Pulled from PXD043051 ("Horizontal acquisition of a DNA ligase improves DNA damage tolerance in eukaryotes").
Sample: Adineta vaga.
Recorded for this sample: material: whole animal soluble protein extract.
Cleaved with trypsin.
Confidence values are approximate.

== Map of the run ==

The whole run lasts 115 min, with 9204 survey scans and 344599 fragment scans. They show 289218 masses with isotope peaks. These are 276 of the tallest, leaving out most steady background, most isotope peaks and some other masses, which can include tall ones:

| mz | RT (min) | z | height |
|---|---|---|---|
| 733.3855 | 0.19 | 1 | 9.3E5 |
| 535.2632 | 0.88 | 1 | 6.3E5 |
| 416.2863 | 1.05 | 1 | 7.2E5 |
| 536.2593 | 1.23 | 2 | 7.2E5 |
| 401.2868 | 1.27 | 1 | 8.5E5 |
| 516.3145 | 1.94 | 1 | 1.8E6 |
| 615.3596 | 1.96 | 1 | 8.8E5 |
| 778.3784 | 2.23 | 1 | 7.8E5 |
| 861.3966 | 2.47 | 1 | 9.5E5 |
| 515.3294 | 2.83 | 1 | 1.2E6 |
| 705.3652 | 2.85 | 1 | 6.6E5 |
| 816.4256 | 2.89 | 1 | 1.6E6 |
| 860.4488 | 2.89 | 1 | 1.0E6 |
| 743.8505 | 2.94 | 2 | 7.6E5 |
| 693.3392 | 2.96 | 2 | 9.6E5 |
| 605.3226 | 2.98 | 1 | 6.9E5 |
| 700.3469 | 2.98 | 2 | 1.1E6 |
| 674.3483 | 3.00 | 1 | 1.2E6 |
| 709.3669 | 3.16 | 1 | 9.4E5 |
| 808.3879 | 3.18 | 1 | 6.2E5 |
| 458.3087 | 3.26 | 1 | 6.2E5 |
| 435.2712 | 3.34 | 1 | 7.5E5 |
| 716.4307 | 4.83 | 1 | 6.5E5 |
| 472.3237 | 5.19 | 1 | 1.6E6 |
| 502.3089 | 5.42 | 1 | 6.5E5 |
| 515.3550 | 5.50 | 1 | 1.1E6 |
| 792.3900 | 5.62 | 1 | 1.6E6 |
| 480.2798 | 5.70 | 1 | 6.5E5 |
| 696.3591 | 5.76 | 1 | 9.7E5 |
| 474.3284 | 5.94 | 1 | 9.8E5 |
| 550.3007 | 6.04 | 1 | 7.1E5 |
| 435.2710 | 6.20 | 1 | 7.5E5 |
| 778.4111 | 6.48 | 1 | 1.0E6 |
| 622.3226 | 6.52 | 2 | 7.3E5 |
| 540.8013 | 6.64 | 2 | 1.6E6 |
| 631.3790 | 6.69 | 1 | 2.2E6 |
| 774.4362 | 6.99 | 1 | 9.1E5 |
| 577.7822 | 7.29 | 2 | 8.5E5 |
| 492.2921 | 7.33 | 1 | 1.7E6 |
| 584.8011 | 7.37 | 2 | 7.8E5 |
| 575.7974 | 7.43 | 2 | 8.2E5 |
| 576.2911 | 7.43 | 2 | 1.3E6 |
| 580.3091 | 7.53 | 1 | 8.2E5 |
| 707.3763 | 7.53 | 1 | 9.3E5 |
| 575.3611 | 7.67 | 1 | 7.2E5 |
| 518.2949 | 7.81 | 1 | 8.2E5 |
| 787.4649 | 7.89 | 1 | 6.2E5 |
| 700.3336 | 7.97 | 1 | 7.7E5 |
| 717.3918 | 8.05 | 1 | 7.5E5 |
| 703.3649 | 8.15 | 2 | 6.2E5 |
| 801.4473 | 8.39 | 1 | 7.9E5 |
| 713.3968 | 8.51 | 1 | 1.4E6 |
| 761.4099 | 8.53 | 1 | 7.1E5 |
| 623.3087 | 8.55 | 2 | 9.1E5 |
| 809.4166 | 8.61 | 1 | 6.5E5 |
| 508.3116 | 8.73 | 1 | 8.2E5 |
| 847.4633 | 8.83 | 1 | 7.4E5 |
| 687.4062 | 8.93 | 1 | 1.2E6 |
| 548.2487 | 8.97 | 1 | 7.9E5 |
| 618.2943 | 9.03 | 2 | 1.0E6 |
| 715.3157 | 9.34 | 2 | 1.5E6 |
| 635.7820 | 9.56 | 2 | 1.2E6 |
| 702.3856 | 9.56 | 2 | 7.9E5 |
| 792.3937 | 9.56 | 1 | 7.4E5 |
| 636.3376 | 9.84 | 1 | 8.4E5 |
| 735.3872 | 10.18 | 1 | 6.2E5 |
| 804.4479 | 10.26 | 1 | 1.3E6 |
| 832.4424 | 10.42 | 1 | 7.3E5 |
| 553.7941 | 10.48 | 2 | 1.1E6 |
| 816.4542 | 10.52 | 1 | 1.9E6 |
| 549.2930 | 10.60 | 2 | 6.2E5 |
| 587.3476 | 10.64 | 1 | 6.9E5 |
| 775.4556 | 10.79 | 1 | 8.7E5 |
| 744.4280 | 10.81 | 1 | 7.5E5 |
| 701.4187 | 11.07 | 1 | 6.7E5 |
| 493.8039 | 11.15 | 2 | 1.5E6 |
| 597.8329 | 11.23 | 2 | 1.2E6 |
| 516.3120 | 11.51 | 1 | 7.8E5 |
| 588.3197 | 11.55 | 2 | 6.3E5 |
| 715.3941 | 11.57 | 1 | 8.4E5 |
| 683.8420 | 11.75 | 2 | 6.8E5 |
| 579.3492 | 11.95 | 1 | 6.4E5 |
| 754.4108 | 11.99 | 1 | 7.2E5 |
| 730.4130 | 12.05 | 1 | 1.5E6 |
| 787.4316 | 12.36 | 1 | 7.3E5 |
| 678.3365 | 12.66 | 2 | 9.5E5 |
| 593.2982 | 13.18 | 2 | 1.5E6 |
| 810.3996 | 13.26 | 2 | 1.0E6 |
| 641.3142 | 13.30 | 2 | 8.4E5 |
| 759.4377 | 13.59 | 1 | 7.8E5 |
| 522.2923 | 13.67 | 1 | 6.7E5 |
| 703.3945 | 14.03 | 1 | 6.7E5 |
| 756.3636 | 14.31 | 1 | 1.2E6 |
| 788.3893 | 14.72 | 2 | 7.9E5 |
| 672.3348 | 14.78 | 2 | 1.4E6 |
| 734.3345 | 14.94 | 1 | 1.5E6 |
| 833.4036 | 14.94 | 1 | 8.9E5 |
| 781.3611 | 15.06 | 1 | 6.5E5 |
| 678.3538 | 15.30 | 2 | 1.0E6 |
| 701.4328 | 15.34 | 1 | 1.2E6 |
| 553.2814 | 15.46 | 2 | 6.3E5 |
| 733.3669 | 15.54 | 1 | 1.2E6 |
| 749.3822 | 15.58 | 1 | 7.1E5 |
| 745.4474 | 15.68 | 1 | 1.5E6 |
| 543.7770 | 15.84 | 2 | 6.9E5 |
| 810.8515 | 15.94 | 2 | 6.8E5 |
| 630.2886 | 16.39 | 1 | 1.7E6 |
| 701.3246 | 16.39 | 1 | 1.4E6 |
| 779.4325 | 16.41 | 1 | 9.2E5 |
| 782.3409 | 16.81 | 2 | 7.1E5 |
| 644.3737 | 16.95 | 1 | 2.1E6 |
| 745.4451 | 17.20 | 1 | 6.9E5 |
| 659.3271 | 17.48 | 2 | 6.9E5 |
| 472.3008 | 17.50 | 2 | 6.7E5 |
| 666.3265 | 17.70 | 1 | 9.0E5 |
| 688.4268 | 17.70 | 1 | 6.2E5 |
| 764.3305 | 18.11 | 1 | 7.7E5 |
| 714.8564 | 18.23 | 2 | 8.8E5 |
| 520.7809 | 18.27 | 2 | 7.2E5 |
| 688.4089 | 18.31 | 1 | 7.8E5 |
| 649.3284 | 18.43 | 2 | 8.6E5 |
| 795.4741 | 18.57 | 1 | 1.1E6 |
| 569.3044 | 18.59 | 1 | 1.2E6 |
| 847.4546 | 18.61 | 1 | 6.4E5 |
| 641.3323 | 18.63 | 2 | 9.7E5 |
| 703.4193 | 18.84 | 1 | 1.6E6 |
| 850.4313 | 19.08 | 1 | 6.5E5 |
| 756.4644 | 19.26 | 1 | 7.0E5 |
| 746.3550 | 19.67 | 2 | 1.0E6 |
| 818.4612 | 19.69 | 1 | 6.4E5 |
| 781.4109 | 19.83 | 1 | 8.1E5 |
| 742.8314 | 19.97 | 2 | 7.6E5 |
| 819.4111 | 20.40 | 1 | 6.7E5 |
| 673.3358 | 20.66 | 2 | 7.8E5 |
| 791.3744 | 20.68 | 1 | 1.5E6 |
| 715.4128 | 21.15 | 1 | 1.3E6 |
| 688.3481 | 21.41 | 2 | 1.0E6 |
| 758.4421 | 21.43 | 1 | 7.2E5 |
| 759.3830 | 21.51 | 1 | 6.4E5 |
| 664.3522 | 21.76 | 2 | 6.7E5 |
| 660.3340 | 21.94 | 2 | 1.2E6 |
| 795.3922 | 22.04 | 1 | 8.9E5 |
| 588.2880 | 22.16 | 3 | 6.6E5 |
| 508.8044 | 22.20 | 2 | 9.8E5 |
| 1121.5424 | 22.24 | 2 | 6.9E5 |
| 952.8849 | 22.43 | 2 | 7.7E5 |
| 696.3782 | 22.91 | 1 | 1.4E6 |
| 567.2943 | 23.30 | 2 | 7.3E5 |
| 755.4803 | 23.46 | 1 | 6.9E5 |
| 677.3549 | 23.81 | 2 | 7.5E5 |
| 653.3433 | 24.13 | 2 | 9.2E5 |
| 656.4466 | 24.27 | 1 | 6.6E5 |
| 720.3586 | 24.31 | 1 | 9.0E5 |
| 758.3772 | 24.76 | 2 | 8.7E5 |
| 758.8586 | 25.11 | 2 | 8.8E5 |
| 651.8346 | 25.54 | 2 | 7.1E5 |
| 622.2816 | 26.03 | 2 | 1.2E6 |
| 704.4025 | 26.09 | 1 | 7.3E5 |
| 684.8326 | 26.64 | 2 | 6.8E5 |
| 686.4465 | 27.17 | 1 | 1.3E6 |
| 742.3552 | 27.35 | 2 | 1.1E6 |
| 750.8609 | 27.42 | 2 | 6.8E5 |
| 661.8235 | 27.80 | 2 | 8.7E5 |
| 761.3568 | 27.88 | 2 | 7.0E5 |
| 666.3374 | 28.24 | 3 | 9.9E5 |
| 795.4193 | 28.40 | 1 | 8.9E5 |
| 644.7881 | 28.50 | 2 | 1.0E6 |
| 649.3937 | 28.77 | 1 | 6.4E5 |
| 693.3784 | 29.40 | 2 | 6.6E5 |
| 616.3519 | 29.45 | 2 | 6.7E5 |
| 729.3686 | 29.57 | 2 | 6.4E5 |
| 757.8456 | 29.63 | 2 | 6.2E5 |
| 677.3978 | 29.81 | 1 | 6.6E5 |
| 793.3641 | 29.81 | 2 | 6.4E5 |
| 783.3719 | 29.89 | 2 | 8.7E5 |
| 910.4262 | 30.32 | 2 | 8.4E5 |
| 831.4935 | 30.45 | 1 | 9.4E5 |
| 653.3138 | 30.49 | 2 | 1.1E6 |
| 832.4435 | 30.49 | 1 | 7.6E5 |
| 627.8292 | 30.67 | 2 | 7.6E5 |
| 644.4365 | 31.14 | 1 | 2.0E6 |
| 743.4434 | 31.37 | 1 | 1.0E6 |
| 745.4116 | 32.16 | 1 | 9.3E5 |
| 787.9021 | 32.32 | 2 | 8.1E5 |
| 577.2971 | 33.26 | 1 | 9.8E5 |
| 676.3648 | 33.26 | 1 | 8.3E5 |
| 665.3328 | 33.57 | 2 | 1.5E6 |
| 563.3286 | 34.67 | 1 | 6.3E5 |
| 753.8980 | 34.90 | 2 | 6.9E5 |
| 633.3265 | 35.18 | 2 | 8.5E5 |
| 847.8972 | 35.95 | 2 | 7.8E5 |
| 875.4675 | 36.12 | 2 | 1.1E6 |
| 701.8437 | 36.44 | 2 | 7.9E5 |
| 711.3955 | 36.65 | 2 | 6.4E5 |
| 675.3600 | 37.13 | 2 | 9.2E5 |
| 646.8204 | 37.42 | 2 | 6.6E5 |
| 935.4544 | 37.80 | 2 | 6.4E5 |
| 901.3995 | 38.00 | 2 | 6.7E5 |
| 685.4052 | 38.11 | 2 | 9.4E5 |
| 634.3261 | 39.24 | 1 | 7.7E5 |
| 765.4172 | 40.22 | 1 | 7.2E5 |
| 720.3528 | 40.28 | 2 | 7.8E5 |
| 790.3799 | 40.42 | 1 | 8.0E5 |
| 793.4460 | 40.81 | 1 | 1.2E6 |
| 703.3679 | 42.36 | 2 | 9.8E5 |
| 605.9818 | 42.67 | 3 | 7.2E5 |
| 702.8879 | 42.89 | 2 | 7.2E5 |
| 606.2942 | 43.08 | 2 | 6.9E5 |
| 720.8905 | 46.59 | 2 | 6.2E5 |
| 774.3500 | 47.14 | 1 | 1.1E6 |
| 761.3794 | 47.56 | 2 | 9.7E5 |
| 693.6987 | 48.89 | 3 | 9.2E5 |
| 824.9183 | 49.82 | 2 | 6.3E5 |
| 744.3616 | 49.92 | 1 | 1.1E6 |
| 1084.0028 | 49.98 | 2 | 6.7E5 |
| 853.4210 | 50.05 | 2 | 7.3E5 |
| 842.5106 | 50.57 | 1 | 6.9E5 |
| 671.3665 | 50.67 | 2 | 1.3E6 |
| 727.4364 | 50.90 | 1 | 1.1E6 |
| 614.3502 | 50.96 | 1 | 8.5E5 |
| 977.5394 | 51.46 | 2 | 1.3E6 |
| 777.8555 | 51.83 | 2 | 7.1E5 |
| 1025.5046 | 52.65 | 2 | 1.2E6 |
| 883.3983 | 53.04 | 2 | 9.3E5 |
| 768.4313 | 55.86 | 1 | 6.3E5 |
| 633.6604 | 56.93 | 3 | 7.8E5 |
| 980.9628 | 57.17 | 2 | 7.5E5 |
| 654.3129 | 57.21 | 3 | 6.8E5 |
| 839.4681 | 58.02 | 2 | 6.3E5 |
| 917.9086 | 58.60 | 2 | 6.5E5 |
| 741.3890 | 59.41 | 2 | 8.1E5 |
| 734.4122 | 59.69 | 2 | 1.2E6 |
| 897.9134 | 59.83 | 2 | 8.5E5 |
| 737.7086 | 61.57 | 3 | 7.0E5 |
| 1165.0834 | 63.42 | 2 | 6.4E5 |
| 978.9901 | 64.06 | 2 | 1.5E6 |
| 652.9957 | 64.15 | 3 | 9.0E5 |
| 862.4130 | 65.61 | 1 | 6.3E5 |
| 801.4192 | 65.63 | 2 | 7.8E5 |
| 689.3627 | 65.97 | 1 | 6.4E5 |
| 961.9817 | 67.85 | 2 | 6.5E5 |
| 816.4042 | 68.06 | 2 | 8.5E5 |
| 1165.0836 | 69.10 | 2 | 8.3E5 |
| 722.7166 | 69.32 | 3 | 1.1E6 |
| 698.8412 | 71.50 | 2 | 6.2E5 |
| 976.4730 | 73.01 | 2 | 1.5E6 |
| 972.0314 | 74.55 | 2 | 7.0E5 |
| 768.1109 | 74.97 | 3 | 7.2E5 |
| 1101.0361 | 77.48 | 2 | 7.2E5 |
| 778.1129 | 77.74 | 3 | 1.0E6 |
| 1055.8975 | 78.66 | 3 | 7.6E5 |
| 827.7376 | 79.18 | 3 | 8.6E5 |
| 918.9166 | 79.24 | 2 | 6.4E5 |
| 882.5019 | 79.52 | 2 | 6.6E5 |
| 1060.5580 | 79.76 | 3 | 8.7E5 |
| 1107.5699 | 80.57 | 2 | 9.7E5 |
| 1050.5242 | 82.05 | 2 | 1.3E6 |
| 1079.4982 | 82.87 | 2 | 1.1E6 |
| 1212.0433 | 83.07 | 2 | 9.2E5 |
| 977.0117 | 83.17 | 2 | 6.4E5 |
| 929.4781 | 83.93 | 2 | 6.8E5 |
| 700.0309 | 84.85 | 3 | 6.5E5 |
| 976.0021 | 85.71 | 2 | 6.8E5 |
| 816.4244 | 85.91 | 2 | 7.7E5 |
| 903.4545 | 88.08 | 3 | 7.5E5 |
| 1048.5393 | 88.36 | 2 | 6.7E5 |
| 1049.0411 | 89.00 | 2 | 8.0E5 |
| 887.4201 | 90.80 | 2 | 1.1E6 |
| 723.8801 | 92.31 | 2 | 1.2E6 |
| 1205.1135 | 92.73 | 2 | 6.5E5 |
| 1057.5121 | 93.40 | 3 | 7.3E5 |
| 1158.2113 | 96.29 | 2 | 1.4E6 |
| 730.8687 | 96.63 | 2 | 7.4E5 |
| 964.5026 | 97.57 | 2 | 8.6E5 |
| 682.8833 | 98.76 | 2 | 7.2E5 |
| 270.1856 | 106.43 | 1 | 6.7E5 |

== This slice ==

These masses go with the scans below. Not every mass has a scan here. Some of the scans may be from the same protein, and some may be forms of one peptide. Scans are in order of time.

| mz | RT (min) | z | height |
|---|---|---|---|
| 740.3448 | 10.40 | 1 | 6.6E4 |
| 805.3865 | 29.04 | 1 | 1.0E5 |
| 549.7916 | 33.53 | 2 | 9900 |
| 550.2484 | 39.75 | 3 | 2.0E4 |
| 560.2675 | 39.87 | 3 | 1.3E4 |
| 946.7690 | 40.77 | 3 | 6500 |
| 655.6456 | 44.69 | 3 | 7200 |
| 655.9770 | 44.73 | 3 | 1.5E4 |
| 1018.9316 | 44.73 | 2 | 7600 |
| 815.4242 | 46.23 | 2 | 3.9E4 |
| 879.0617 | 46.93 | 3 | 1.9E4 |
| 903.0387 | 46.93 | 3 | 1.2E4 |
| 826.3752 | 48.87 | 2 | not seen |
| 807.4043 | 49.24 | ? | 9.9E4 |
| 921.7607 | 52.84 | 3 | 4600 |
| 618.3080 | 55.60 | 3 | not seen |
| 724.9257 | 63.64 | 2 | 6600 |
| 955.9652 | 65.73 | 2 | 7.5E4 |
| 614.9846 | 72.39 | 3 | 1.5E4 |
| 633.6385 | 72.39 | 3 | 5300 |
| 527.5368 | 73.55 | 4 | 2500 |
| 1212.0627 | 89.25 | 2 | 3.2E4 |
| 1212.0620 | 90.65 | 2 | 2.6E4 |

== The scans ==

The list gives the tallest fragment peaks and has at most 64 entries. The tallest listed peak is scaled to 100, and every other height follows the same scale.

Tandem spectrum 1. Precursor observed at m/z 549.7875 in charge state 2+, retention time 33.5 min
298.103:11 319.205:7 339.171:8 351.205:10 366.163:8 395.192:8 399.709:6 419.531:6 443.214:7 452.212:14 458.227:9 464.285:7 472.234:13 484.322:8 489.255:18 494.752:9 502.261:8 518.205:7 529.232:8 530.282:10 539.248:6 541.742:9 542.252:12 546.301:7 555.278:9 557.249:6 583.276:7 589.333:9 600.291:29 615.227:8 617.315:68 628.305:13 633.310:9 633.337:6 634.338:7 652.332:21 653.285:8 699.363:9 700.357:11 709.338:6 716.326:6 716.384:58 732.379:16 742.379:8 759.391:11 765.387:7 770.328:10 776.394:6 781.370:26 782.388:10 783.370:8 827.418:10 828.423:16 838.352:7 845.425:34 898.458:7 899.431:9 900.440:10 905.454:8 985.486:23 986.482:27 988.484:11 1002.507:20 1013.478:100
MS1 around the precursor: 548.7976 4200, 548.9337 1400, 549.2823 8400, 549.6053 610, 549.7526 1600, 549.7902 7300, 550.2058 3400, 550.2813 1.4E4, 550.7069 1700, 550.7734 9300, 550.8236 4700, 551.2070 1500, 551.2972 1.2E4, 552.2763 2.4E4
Proposed peptides: no reliable match

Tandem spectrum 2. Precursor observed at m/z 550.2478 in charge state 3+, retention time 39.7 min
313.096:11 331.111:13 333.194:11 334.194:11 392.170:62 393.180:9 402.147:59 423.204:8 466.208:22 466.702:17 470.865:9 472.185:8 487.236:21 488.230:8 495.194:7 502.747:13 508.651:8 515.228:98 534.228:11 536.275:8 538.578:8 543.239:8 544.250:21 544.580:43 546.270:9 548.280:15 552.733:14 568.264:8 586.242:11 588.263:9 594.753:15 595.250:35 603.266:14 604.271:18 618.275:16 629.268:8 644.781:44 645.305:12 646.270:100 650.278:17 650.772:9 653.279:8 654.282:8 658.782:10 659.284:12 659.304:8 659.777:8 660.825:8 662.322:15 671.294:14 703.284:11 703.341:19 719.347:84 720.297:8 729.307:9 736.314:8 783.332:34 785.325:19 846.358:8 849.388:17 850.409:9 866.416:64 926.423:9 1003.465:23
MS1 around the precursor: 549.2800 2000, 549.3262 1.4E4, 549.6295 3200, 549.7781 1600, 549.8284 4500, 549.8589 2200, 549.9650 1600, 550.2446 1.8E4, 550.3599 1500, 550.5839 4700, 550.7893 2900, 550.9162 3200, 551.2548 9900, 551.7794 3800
Proposed peptides:
  C(cam)T(-h2o)SAIMHFGNSQWK 85%
Interpreted peaks: b3-H2O = 313.096 | b3 = 331.111 | y2 = 333.194 | b7++ = 392.170 | b4 = 402.147 | a5 = 487.236 | b5 = 515.228 | precursor-H2O+++ = 544.250 | precursor-NH3+++ = 544.580 | y4 = 548.280 | b11-NH3++ = 586.242 | b11++ = 594.753 | a6 = 618.275 | y5-NH3 = 645.305 | b6 = 646.270 | b12-NH3++ = 650.278 | b12++ = 658.782 | b12++ 13C = 659.284 | y5 = 662.322 | y12++ = 703.341 | y6 = 719.347 | b7 = 783.332 | y7-NH3 = 849.388 | y7 = 866.416 | y8 = 1003.465

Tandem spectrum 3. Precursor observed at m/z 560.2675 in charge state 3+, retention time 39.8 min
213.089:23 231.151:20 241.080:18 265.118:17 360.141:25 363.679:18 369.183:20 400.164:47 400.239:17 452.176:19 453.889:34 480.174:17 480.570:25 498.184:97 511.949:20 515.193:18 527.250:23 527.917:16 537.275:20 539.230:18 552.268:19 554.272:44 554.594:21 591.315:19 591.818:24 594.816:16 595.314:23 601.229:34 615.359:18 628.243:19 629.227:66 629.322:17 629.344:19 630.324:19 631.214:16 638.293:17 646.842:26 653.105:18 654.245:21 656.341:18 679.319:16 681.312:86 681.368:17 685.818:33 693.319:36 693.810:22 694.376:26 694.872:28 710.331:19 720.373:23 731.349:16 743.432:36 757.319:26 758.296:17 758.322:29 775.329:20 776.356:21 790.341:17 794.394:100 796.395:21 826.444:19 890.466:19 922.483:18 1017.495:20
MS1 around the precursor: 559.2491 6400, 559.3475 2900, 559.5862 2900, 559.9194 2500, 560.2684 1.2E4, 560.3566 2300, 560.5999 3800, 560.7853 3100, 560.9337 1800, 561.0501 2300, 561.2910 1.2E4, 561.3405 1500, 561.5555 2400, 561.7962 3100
Proposed peptides:
  QEEE(-h2o)MKKLEEEFK 60%
  QEE(-h2o)EMKKLEEEFK 20%
  QE(-h2o)EEMKKLEEEFK 5%
Too few site-determining ions to place the modification firmly.
Interpreted peaks, taking the likeliest candidate: b2-NH3 = 241.080 | b4-H2O = 480.174 | b4 = 498.184 | y4 = 552.268 | precursor-H2O+++ = 554.272 | precursor-NH3+++ = 554.594 | y9++ = 591.315 | y9++ 13C = 591.818 | a5 = 601.229 | b5 = 629.227 | y5 = 681.312 | b11++ = 693.319 | b6 = 757.319 | y6 = 794.394 | y7 = 922.483

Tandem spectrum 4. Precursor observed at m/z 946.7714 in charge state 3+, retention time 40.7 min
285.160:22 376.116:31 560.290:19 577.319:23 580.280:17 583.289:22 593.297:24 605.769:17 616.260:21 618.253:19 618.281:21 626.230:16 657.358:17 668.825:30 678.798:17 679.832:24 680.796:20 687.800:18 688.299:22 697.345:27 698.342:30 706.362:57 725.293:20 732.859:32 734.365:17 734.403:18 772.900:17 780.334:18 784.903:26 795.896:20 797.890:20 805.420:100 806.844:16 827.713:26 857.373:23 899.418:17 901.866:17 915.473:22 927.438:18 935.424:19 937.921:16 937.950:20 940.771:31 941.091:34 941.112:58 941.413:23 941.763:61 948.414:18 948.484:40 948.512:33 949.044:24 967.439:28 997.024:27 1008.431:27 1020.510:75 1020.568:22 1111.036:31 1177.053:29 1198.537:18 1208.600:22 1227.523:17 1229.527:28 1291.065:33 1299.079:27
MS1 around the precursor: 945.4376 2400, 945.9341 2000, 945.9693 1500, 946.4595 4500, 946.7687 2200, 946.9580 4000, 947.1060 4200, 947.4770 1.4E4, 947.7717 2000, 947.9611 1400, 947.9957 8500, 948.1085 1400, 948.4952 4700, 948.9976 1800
Proposed peptides:
  ELDEMNDRLEEAGGATSSQVEMNK(cam)K 35%
Interpreted peaks: y4-NH3 = 560.290 | y4 = 577.319 | b5 = 618.253 | y12++ = 668.825 | b11-H2O++ = 678.798 | b11++ = 687.800 | b11++ 13C = 688.299 | y13++ = 697.345 | y5 = 706.362 | y14++ = 732.859 | b14++ = 780.334 | y6 = 805.420 | b15-H2O++ = 806.844 | b16-H2O++ = 857.373 | y7-H2O = 915.473 | precursor-H2O+++ = 940.771 | precursor-NH3+++ = 941.091 | precursor-H2O+++ 13C = 941.112 | b19-H2O++ = 1008.431 | y8 = 1020.510 | y20++ = 1111.036 | y10 = 1208.600 | b10-H2O = 1227.523

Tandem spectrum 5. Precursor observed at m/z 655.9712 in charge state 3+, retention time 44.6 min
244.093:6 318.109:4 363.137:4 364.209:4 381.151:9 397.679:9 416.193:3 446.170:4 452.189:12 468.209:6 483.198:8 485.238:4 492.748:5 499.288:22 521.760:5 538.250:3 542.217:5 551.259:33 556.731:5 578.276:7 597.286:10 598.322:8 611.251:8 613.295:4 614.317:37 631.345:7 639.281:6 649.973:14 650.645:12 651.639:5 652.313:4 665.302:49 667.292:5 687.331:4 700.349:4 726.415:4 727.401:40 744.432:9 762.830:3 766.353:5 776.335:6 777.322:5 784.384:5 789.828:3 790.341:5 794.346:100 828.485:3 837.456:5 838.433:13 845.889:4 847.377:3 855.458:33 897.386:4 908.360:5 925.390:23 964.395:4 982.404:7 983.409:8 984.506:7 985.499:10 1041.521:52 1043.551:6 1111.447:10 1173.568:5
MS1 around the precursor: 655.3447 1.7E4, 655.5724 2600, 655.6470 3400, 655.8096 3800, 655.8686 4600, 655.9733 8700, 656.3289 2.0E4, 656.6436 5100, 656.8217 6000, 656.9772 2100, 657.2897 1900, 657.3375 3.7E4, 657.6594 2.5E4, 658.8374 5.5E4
Proposed peptides: none found

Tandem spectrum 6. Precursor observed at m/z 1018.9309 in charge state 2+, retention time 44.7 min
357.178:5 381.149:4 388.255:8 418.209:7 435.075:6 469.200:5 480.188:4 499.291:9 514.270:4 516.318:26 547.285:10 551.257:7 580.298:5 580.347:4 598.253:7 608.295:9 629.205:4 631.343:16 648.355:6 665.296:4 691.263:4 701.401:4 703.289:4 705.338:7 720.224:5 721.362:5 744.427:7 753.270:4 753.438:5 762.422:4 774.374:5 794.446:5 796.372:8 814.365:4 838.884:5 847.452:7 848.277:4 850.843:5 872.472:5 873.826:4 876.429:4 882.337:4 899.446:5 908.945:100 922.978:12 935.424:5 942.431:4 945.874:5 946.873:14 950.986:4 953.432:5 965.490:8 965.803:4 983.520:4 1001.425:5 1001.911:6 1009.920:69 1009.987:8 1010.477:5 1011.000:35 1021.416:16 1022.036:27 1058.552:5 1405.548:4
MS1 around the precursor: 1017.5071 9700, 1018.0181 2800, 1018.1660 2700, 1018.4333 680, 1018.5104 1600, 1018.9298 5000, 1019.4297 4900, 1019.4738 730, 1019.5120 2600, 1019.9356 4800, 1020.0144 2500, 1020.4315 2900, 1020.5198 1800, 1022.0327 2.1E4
Proposed peptides:
  HQDAVNEM(ox)GEQIDQLQK and a calcium ion in place of two protons (+37.947 Da), position not fixed by the fragments 90%
Interpreted peaks: internal QID = 357.178 | b3 = 381.149 | y3 = 388.255 | y4-NH3 = 499.291 | y4 = 516.318 | b5 = 551.257 | y5 = 631.343 | b6 = 665.296 | y6 = 744.427 | y7 = 872.472 | b16++ = 945.874 | y8-H2O = 983.520 | precursor-H2O++ = 1009.920 | y9 = 1058.552

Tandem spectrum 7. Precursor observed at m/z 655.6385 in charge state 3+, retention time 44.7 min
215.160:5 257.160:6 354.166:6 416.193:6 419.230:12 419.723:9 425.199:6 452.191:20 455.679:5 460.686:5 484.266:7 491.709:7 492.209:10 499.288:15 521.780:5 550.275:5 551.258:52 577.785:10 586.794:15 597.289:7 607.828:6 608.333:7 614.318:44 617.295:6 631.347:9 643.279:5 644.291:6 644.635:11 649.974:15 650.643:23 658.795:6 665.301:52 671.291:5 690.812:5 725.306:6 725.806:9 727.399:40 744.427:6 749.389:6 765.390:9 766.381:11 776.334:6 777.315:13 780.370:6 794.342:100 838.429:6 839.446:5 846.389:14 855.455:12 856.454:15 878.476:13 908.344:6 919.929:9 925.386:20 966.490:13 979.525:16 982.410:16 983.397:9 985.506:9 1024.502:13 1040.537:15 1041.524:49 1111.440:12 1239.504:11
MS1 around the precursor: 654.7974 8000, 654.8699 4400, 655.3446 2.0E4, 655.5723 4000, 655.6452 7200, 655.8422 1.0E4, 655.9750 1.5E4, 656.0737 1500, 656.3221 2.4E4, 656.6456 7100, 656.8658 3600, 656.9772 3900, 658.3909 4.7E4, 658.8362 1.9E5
Relative to scan 6, this peptide measures about 71.95 Da lighter. The peaks in common include scan 6's b5, b6, y5 and y6.
Proposed peptides:
  HQDAVNEMGE(-h2o)QIDQLQK 90%
Interpreted peaks: y2-H2O = 257.160 | b4 = 452.191 | b9++ = 491.709 | y4-NH3 = 499.288 | b5 = 551.258 | y10-NH3++ = 577.785 | y5-NH3 = 614.318 | y5 = 631.347 | precursor-NH3+++ = 649.974 | b12-H2O++ = 658.795 | b6 = 665.301 | b13++ = 725.306 | b13++ 13C = 725.806 | y6-NH3 = 727.399 | y6 = 744.427 | b7-H2O = 776.334 | b7-NH3 = 777.315 | b7 = 794.342 | y7-NH3 = 855.455 | b8 = 925.386 | y8-NH3 = 966.490 | b9 = 982.410 | y9 = 1040.537

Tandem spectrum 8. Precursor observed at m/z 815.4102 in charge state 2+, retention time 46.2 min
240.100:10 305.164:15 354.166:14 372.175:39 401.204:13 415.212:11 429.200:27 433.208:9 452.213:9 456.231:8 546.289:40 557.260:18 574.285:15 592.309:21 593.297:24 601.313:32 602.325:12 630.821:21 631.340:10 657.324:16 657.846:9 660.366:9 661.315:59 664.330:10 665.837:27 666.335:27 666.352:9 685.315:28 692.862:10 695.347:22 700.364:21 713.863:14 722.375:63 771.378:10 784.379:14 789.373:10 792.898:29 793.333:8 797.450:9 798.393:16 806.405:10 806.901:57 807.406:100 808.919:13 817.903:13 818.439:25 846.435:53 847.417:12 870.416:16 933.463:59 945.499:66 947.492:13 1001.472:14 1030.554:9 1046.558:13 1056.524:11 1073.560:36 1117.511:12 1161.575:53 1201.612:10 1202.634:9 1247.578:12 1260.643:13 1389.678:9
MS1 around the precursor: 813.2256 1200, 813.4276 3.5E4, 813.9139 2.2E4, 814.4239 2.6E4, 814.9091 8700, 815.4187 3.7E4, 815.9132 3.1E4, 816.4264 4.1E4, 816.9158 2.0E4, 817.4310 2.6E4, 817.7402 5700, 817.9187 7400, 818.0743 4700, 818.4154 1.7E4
Proposed peptides:
  ADLEQQVK(cam)DLEER 75%
Interpreted peaks: internal LEE-H2O = 354.166 | internal LEE = 372.175 | a4 = 401.204 | y6-NH3++ = 415.212 | b4 = 429.200 | y3 = 433.208 | y4 = 546.289 | b5 = 557.260 | y9-H2O++ = 592.309 | y9++ = 601.313 | y10-NH3++ = 657.324 | y5 = 661.315 | y10++ = 665.837 | y10++ 13C = 666.335 | b6 = 685.315 | y11-NH3++ = 713.863 | y11++ = 722.375 | y12-NH3++ = 771.378 | b7 = 784.379 | precursor-H2O++ = 806.405 | precursor-NH3++ = 806.901 | precursor-NH3++ 13C = 807.406 | y6 = 846.435 | y7 = 945.499 | y8-NH3 = 1056.524 | y8 = 1073.560 | y9 = 1201.612

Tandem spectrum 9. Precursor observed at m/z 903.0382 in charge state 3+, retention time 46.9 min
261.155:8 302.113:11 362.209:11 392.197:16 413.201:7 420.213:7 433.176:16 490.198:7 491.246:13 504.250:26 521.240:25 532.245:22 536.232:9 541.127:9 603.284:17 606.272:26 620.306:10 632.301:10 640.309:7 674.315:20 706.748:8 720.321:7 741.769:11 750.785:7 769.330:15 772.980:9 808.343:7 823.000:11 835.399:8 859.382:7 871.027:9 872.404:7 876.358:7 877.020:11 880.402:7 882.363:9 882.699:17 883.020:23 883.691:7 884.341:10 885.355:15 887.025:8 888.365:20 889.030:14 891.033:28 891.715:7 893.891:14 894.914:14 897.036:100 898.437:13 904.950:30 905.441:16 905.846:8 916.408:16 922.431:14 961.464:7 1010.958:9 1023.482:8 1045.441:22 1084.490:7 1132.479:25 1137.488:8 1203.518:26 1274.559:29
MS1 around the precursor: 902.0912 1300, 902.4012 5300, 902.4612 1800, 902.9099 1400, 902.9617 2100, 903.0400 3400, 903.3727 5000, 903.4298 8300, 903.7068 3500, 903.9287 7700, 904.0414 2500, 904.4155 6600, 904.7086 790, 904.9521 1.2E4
Proposed peptides:
  ELDEM(ox)NDRLEEAGGATSSQVEMNK plus a calcium ion in place of two protons (+37.947 Da), site not determined 20%
  EIDEM(ox)NDRLEEAGGATSSQVEMNK plus a calcium ion in place of two protons (+37.947 Da), site not determined 20%
Leucine and isoleucine cannot be told apart here.
Interpreted peaks, taking the likeliest candidate: y2 = 261.155 | y3 = 392.197 | y4 = 521.240 | y5-NH3 = 603.284 | y5 = 620.306 | y13++ = 640.309 | b12-NH3++ = 741.769 | y7 = 835.399 | b16-H2O++ = 884.341 | precursor-H2O+++ = 897.036 | y8 = 922.431 | y18++ = 961.464 | y9 = 1023.482

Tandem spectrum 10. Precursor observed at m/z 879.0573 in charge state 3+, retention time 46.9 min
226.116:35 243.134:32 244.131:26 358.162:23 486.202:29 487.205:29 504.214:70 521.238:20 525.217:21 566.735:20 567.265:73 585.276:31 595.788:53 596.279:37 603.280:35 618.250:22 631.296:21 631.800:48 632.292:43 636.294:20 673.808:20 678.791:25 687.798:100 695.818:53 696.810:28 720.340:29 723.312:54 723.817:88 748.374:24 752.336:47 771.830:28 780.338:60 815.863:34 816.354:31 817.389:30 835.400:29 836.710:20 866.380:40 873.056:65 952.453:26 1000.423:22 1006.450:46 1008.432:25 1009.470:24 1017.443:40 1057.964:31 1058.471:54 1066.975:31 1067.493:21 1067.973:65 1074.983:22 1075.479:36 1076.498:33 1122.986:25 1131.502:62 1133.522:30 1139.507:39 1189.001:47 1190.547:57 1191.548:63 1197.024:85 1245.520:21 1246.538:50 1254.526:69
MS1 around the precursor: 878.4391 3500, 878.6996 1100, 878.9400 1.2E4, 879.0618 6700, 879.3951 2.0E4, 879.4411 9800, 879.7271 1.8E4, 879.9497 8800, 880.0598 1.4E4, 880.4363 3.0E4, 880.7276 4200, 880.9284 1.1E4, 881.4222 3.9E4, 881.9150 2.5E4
Proposed peptides:
  ELDEMNDRLEEAGGATS(-h2o)SQVEMNK 35%
  ELDEMNDRLEEAGGAT(-h2o)SSQVEMNK 30%
  ELDEMNDRLEEAGGATSS(-h2o)QVEMNK 20%
Too few site-determining ions to place the modification firmly.
Interpreted peaks, taking the likeliest candidate: b2 = 243.134 | y2-NH3 = 244.131 | b3 = 358.162 | b4 = 487.205 | y4-NH3 = 504.214 | y4 = 521.238 | y11++ = 567.265 | y12++ = 595.788 | y5-NH3 = 603.280 | b5 = 618.250 | y13++ = 631.296 | b11-H2O++ = 678.791 | b11++ = 687.798 | y14++ = 695.818 | b12++ = 723.312 | b12++ 13C = 723.817 | y6 = 748.374 | b14-NH3++ = 771.830 | b14++ = 780.338 | b15++ = 815.863 | y7-H2O = 817.389 | y7 = 835.400 | b16++ = 866.380 | precursor-H2O+++ = 873.056 | y18++ = 952.453 | b19++ = 1008.432 | y19++ = 1009.470 | b20++ = 1057.964 | b20++ 13C = 1058.471 | y20++ = 1074.983 | y20++ 13C = 1075.479 | y10 = 1076.498 | y11 = 1133.522 | y21++ = 1139.507 | y12 = 1190.547 | y12 13C = 1191.548 | y22++ = 1197.024 | b10 = 1245.520

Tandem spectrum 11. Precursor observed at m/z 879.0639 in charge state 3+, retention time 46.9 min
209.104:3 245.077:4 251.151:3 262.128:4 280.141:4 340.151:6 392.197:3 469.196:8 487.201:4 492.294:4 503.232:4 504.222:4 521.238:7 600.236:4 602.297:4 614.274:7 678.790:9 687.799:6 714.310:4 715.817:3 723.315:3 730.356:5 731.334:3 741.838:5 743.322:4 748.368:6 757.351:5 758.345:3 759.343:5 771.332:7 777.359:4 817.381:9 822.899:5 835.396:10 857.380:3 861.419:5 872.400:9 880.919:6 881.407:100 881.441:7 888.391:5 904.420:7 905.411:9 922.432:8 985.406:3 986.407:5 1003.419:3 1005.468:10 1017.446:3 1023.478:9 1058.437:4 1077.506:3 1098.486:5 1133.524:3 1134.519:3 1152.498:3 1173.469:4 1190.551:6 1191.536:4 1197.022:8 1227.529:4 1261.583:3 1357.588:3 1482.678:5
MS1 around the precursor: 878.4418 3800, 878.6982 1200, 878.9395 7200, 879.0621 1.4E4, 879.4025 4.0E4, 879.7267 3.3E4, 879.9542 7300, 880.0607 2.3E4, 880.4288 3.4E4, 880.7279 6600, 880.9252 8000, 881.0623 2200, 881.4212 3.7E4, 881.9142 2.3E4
Proposed peptides:
  ELDEMNDRLE(-h2o)EAGGATSSQVEMNK 35%
  ELDEMND(-h2o)RLEEAGGATSSQVEMNK 15%
  ELDEMNDRLEE(-h2o)AGGATSSQVEMNK 5%
Too few site-determining ions to place the modification firmly.
Interpreted peaks, taking the likeliest candidate: internal DE = 245.077 | b3-H2O = 340.151 | y3 = 392.197 | b4-H2O = 469.196 | b4 = 487.201 | y4-H2O = 503.232 | y4 = 521.238 | b5-H2O = 600.236 | y5-H2O = 602.297 | b10++ = 614.274 | b11++ = 678.790 | b12++ = 714.310 | y6-H2O = 730.356 | y6-NH3 = 731.334 | y6 = 748.368 | b14++ = 771.332 | y7-H2O = 817.381 | y7 = 835.396 | b16++ = 857.380 | y8-H2O = 904.420 | y8-NH3 = 905.411 | y8 = 922.432 | b8-H2O = 985.406 | b8 = 1003.419 | y9-H2O = 1005.468 | y9 = 1023.478 | b9-H2O = 1098.486 | y11-H2O = 1133.524 | y11-NH3 = 1134.519 | y12-H2O = 1190.551 | y12-NH3 = 1191.536 | y22++ = 1197.022 | b10 = 1227.529 | y13-H2O = 1261.583

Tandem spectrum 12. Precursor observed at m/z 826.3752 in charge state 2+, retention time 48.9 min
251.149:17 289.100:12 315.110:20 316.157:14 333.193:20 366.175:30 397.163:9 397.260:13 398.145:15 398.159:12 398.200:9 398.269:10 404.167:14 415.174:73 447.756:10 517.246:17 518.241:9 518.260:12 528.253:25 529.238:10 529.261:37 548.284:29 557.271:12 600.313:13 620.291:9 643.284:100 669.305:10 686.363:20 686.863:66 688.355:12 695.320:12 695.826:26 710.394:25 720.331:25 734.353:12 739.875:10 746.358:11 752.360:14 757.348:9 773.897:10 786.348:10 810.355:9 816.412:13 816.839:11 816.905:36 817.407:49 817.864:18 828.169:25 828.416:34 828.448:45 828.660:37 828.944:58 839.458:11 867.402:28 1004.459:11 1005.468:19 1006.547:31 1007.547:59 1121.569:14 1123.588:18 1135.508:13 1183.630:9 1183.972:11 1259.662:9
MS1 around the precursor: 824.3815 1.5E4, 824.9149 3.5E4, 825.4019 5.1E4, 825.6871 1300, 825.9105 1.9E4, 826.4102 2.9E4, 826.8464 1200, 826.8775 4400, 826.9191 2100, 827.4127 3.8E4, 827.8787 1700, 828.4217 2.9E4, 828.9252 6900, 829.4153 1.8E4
Proposed peptides:
  C(cam)TAAIMHFGN(deam)SQWK 95%
Interpreted peaks: b3-H2O = 315.110 | y2 = 333.193 | b4 = 404.167 | b5 = 517.246 | y4 = 548.284 | y12++ = 695.826 | y6 = 720.331 | y13++ = 746.358 | precursor-NH3++ = 817.864 | y7 = 867.402 | y8 = 1004.459 | y9 = 1135.508

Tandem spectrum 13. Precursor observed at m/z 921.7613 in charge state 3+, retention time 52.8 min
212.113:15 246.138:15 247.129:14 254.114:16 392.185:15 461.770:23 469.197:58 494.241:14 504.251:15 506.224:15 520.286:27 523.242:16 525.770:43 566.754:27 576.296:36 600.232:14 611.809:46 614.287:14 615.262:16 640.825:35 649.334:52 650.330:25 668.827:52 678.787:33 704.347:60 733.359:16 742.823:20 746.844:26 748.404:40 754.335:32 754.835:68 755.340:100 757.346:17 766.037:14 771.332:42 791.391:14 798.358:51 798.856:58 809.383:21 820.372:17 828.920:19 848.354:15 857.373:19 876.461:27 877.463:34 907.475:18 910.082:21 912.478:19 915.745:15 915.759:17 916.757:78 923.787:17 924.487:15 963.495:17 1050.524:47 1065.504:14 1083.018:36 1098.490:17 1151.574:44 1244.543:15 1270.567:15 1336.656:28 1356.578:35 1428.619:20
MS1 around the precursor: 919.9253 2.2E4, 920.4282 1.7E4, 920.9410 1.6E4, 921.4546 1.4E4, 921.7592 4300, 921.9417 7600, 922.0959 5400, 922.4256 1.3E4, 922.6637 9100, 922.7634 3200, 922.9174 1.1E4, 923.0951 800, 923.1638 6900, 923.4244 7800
Proposed peptides:
  ELDEMND(-h2o)RLEEAGGATSSQVEMNKK 25%
  ELDEMNDRLE(-h2o)EAGGATSSQVEMNKK 20%
  ELDEMNDRLEE(-h2o)AGGATSSQVEMNKK 20%
  ELD(-h2o)EMNDRLEEAGGATSSQVEMNKK 5%
Too few site-determining ions to place the modification firmly.
Interpreted peaks, taking the likeliest candidate: b4-H2O = 469.197 | y9++ = 525.770 | y10++ = 576.296 | b5-H2O = 600.232 | y11++ = 611.809 | y5 = 649.334 | y13++ = 668.827 | b11++ = 678.787 | y14++ = 704.347 | b13++ = 742.823 | y6 = 748.404 | b14++ = 771.332 | b16++ = 857.373 | y7 = 876.461 | precursor-H2O+++ = 915.759 | y8 = 963.495 | y9 = 1050.524 | b9 = 1098.490 | y10 = 1151.574 | y13 = 1336.656 | b11 = 1356.578

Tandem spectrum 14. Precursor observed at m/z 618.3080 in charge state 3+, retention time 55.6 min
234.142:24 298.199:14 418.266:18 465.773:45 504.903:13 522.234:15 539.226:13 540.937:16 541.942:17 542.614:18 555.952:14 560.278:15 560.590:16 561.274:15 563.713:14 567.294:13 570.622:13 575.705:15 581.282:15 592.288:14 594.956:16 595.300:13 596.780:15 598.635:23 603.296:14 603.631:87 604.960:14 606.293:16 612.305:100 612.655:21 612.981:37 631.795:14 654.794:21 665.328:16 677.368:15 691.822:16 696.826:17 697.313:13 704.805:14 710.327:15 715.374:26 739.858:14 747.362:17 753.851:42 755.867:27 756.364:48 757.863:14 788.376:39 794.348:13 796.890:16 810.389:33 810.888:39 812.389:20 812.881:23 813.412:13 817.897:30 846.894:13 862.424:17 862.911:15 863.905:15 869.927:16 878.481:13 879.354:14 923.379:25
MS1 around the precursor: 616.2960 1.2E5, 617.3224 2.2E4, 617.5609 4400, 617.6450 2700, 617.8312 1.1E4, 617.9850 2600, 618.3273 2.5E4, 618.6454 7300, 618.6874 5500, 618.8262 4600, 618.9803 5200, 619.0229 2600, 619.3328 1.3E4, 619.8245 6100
Proposed peptides:
  AGTLGQLEDLRDQALSK, carrying a calcium ion in place of two protons (+37.947 Da) at an undetermined site 90%
Interpreted peaks: y2 = 234.142 | y4 = 418.266 | y8++ = 465.773 | y14+++ = 541.942 | b11++ = 596.780 | precursor-H2O+++ = 612.305 | y13-NH3++ = 747.362 | b14++ = 753.851 | y13++ = 755.867 | y13++ 13C = 756.364 | b15++ = 810.389 | b15++ 13C = 810.888 | y14++ = 812.389 | y15++ = 862.911 | b9 = 923.379

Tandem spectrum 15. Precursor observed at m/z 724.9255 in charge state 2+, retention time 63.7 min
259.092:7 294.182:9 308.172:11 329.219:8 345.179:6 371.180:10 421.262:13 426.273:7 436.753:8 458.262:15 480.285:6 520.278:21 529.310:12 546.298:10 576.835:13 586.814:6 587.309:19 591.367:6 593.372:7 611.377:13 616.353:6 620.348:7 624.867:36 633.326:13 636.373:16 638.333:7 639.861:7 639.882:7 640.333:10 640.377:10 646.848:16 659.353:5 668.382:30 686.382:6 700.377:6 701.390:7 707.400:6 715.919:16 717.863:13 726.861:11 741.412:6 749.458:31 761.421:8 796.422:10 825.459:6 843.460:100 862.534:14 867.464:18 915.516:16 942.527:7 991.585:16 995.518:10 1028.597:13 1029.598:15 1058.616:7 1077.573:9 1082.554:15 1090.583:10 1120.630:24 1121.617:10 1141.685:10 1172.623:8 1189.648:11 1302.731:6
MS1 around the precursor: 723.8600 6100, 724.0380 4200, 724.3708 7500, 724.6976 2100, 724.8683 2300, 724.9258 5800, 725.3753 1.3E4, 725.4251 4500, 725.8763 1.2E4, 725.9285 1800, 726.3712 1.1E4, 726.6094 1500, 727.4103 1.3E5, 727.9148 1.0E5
Proposed peptides: unidentified

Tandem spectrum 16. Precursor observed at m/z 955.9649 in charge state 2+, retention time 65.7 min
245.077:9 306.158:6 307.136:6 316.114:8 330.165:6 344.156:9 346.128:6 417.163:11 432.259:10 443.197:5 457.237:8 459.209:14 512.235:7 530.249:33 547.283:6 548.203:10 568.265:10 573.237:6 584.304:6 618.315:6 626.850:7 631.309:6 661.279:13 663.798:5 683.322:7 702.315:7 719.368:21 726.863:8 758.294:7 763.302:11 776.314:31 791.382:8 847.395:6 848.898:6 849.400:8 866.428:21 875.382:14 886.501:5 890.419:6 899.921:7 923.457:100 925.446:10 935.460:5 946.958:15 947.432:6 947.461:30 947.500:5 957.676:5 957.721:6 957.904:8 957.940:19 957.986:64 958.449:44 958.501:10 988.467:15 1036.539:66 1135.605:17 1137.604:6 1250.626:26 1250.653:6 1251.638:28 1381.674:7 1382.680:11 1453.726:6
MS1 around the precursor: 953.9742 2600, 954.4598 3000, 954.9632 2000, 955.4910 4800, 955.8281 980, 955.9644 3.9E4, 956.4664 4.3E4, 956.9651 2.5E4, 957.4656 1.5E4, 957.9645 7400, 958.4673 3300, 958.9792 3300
Proposed peptides:
  LTDEAMDVLGFTADEK(fo)K 70%
  LTDEAMDVLGFT(fo)ADEKK 5%
Too few site-determining ions to place the modification firmly.
Interpreted peaks, taking the likeliest candidate: internal DE = 245.077 | internal DEA = 316.114 | b3 = 330.165 | internal TDE = 346.128 | internal TDEA = 417.163 | b4 = 459.209 | b5-H2O = 512.235 | b5 = 530.249 | y5 = 618.315 | b6 = 661.279 | y6 = 719.368 | y13++ = 726.863 | b7-H2O = 758.294 | b7 = 776.314 | y14++ = 791.382 | a8 = 847.395 | y15++ = 848.898 | y7-NH3 = 849.400 | y7 = 866.428 | b8 = 875.382 | y16-H2O++ = 890.419 | y8 = 923.457 | precursor-H2O++ = 946.958 | precursor-NH3++ = 947.432 | precursor-H2O++ 13C = 947.461 | b9 = 988.467 | y9 = 1036.539 | y10 = 1135.605 | y11 = 1250.626 | y11 13C = 1251.638 | y12 = 1381.674 | y12 13C = 1382.680

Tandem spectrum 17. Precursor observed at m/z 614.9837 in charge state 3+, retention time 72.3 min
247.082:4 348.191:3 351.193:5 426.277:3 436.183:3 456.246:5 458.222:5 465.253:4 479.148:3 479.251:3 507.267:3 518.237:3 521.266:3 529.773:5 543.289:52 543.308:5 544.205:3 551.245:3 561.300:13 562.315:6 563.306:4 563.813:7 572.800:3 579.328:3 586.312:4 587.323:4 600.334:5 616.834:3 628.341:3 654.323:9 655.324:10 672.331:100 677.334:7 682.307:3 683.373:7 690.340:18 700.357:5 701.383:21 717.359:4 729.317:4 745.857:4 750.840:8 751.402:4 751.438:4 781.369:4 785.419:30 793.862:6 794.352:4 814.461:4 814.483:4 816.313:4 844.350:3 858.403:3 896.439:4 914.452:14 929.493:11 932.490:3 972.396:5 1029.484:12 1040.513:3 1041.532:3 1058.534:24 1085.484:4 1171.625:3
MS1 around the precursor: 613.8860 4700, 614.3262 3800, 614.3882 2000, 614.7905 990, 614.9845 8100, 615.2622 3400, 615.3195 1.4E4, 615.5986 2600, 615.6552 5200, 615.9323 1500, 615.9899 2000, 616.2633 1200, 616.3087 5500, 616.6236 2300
Proposed peptides:
  TKLEQTLDELEGS(-h2o)LER 15%
  TKLEQTLDELEGSLE(-h2o)R 10%
  TKLEQTLDEIEGSLE(-h2o)R 10%
  TKLEQTLDELE(-h2o)GSLER 10%
Interpreted peaks, taking the likeliest candidate: b6++ = 351.193 | b8-H2O++ = 456.246 | internal QTLD = 458.222 | b8++ = 465.253 | b9++ = 529.773 | y5 = 543.289 | b10++ = 586.312 | b5 = 600.334 | y6-H2O = 654.323 | y6 = 672.331 | y12-H2O++ = 677.334 | b6-H2O = 683.373 | b6 = 701.383 | y7 = 785.419 | b7 = 814.461 | y8-H2O = 896.439 | y8 = 914.452 | b8 = 929.493 | y9 = 1029.484 | b9-H2O = 1040.513 | b9 = 1058.534 | b10 = 1171.625

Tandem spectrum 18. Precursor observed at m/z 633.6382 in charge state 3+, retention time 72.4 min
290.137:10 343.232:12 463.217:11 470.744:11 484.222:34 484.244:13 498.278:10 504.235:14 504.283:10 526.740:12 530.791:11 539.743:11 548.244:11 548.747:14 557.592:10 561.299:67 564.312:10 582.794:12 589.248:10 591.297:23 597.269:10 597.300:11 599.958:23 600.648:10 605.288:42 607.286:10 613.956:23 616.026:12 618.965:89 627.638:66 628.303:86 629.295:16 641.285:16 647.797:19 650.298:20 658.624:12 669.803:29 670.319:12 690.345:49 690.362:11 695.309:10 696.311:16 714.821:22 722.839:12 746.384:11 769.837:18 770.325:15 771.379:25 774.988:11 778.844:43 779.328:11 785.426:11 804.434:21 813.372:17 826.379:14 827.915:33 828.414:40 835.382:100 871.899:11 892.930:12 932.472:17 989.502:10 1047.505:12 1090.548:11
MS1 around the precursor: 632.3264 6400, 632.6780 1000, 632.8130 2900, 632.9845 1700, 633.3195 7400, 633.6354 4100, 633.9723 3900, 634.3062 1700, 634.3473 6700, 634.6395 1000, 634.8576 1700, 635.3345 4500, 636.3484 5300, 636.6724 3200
Proposed peptides:
  TKLEQTLDELEGSLER plus a calcium ion in place of two protons (+37.947 Da), site not determined 45%
  TKLEQTLDEIEGSLER with a calcium ion in place of two protons (+37.947 Da); the site is not settled 45%
Leucine and isoleucine cannot be told apart here.
Interpreted peaks, taking the likeliest candidate: b3 = 343.232 | b8++ = 484.222 | y4 = 504.283 | b9-H2O++ = 539.743 | b9++ = 548.747 | y5 = 561.299 | y15+++ = 599.958 | b10++ = 605.288 | precursor-H2O+++ = 627.638 | y11-H2O++ = 641.285 | y11++ = 650.298 | b11++ = 669.803 | y6 = 690.345 | y13-H2O++ = 769.837 | y13-NH3++ = 770.325 | y13++ = 778.844 | y7-H2O = 785.426 | y14-H2O++ = 826.379 | y14++ = 835.382 | y8 = 932.472

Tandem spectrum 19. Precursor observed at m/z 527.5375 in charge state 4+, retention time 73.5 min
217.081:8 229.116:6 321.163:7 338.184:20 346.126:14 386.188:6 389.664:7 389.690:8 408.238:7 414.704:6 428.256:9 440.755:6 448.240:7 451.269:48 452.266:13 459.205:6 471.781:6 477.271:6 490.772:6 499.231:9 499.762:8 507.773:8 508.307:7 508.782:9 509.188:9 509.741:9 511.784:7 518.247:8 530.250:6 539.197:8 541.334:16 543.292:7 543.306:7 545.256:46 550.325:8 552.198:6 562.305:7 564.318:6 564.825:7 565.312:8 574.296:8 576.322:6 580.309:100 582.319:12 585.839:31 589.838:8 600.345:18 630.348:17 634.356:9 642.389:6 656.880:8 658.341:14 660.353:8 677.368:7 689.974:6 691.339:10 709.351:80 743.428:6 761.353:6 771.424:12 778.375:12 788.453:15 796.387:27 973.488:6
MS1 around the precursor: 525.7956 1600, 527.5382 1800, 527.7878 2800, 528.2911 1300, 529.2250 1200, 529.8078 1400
Proposed peptides:
  KATEDILKD(me)VALSEELYR 70%
  KATEDILK(me)DVALSEELYR 15%
Too few site-determining ions to place the modification firmly.
Interpreted peaks, taking the likeliest candidate: internal SE = 217.081 | internal DI = 229.116 | b6-NH3++ = 321.163 | y2 = 338.184 | internal TED = 346.126 | y6-H2O++ = 389.690 | y3 = 451.269 | internal TEDI = 459.205 | b5 = 545.256 | y4-H2O = 562.305 | b10++ = 564.318 | b10++ 13C = 564.825 | y4 = 580.309 | a6 = 630.348 | b6 = 658.341 | y17+++ = 660.353 | y5-H2O = 691.339 | y5 = 709.351 | a7 = 743.428 | b7 = 771.424 | y6-H2O = 778.375 | y6 = 796.387

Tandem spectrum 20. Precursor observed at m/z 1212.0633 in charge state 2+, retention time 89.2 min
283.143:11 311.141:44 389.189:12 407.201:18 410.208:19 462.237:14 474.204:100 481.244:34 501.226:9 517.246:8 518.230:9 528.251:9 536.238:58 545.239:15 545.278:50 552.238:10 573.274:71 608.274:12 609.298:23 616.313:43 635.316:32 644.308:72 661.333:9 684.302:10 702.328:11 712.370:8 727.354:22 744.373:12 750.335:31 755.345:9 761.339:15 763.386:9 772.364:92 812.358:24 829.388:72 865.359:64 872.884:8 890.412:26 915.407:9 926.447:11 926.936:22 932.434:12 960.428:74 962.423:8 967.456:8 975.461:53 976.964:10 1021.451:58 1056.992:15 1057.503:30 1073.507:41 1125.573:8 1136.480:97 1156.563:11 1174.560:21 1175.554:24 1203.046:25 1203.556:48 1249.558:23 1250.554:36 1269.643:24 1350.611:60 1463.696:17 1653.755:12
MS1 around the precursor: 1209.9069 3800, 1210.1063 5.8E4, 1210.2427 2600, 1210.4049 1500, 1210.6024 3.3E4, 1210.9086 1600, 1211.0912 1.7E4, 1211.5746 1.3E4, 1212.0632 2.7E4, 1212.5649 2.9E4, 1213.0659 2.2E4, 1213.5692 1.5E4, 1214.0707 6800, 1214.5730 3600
Proposed peptides: no peptide assigned

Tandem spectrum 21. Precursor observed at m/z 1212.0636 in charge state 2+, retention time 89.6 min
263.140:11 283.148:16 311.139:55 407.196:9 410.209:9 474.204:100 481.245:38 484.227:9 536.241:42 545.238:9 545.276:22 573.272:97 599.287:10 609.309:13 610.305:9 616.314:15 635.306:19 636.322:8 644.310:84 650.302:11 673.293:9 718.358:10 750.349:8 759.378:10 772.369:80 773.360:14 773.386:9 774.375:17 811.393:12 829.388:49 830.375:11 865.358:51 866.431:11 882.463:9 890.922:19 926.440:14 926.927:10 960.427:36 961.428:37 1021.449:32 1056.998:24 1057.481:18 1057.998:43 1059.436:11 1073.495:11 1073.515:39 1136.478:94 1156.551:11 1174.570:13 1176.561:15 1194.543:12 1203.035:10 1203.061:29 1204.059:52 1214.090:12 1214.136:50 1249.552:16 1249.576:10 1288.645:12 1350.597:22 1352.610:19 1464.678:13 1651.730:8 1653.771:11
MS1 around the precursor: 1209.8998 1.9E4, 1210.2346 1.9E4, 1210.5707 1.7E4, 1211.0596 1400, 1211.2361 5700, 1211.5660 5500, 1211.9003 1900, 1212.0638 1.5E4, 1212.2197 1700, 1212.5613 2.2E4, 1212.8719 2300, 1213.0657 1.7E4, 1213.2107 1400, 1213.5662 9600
Proposed peptides: not identified

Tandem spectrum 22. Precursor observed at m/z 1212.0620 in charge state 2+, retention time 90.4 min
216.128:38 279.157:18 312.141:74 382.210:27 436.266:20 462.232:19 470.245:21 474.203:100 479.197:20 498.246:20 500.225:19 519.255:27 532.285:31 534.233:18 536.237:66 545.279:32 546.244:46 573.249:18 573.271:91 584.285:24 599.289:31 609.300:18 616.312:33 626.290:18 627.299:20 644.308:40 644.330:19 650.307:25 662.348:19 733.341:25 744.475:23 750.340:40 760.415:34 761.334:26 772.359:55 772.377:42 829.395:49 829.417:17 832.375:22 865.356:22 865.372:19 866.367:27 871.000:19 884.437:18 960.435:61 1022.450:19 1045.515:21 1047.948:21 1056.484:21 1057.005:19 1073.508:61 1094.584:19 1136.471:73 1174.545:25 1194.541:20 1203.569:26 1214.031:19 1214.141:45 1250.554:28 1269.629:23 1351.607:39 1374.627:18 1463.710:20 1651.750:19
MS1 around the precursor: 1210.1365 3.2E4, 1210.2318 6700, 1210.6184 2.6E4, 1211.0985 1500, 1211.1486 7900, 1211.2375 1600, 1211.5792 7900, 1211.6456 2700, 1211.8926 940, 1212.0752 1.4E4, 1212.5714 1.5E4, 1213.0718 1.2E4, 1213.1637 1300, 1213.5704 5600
Proposed peptides: no confident match

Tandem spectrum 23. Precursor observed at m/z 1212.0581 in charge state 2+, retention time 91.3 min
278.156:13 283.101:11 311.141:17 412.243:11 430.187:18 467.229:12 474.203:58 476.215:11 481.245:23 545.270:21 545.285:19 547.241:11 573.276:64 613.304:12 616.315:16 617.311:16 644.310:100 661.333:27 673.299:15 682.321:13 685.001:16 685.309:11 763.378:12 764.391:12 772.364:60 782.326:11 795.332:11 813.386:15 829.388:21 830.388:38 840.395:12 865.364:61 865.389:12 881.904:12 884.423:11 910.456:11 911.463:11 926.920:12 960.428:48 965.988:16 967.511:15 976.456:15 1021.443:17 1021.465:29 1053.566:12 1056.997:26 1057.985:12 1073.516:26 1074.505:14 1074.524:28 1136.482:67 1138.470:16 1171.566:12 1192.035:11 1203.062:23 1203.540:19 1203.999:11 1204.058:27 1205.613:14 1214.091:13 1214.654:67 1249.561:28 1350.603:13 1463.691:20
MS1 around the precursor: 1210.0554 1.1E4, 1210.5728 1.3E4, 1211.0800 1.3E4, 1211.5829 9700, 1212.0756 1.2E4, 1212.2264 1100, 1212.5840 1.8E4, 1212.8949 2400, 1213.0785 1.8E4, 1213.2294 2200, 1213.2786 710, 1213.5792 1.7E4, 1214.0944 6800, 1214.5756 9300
Proposed peptides: unknown

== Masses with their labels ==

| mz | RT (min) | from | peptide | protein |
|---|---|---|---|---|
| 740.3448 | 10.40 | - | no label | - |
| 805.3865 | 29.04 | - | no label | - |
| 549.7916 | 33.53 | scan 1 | no label | - |
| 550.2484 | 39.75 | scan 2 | C(cam)T(-h2o)SAIMHFGNSQWK | a variant or close relative of Myosin heavy chain (A0A814KYG7) |
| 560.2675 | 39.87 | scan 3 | QEEE(-h2o)MKKLEEEFK (site uncertain) | a variant or close relative of Myosin heavy chain (A0A814KYG7) |
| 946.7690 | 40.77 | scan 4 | ELDEMNDRLEEAGGATSSQVEMNK(cam)K (only a guess) | a variant or close relative of Myosin heavy chain (A0A814KYG7), if the peptide is right |
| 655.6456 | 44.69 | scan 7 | HQDAVNEMGE(-h2o)QIDQLQK | a variant or close relative of Myosin heavy chain (A0A814KYG7) |
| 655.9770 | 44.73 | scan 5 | no label | - |
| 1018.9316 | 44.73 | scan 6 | HQDAVNEM(ox)GEQIDQLQK + a calcium ion in place of two protons (+37.947 Da) (site open) | a variant or close relative of Myosin heavy chain (A0A814KYG7) |
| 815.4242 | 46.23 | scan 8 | ADLEQQVK(cam)DLEER (uncertain) | a variant or close relative of Myosin heavy chain (A0A814KYG7), if the peptide is right |
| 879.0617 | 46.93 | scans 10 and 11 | ELDEMNDRLE(-h2o)EAGGATSSQVEMNK (only a guess) | a variant or close relative of Myosin heavy chain (A0A814KYG7), if the peptide is right |
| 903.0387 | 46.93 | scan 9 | ELDEM(ox)NDRLEEAGGATSSQVEMNK and a calcium ion in place of two protons (+37.947 Da), position not fixed by the fragments (only a guess) | a variant or close relative of Myosin heavy chain (A0A814KYG7), if the peptide is right |
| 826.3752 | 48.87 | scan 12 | C(cam)TAAIMHFGN(deam)SQWK | a variant or close relative of Myosin heavy chain (A0A814KYG7) |
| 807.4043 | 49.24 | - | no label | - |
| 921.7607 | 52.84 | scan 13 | ELDEMND(-h2o)RLEEAGGATSSQVEMNKK (only a guess) | a variant or close relative of Myosin heavy chain (A0A814KYG7), if the peptide is right |
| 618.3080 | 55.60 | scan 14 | AGTLGQLEDLRDQALSK plus a calcium ion in place of two protons (+37.947 Da), site not determined | a variant or close relative of Myosin heavy chain (A0A814KYG7) |
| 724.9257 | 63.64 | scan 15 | no label | - |
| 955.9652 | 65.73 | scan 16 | LTDEAMDVLGFTADEK(fo)K (uncertain) | a variant or close relative of Myosin heavy chain (A0A814KYG7), if the peptide is right |
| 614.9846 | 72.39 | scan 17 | TKLEQTLDELEGS(-h2o)LER (only a guess) | a variant or close relative of Myosin heavy chain (A0A814KYG7), if the peptide is right |
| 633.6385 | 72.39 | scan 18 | TKLEQTLDELEGSLER with a calcium ion in place of two protons (+37.947 Da) (unlocalised) (I or L uncertain) | a variant or close relative of Myosin heavy chain (A0A814KYG7) |
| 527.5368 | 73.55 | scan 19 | KATEDILKD(me)VALSEELYR (site uncertain) | a variant or close relative of Myosin heavy chain (A0A814KYG7) |
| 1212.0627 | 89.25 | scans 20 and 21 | no label | - |
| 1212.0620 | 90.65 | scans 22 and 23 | no label | - |

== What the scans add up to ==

- Scans 2, 3, 6, 7, 10, 12, 14, 18 and 19: 8 peptides of Myosin heavy chain (EDS130_LOCUS17796, A0A814KYG7, Adineta ricciae) or of its close relatives. Scans 4, 8, 9, 11, 13, 16 and 17 may belong here too.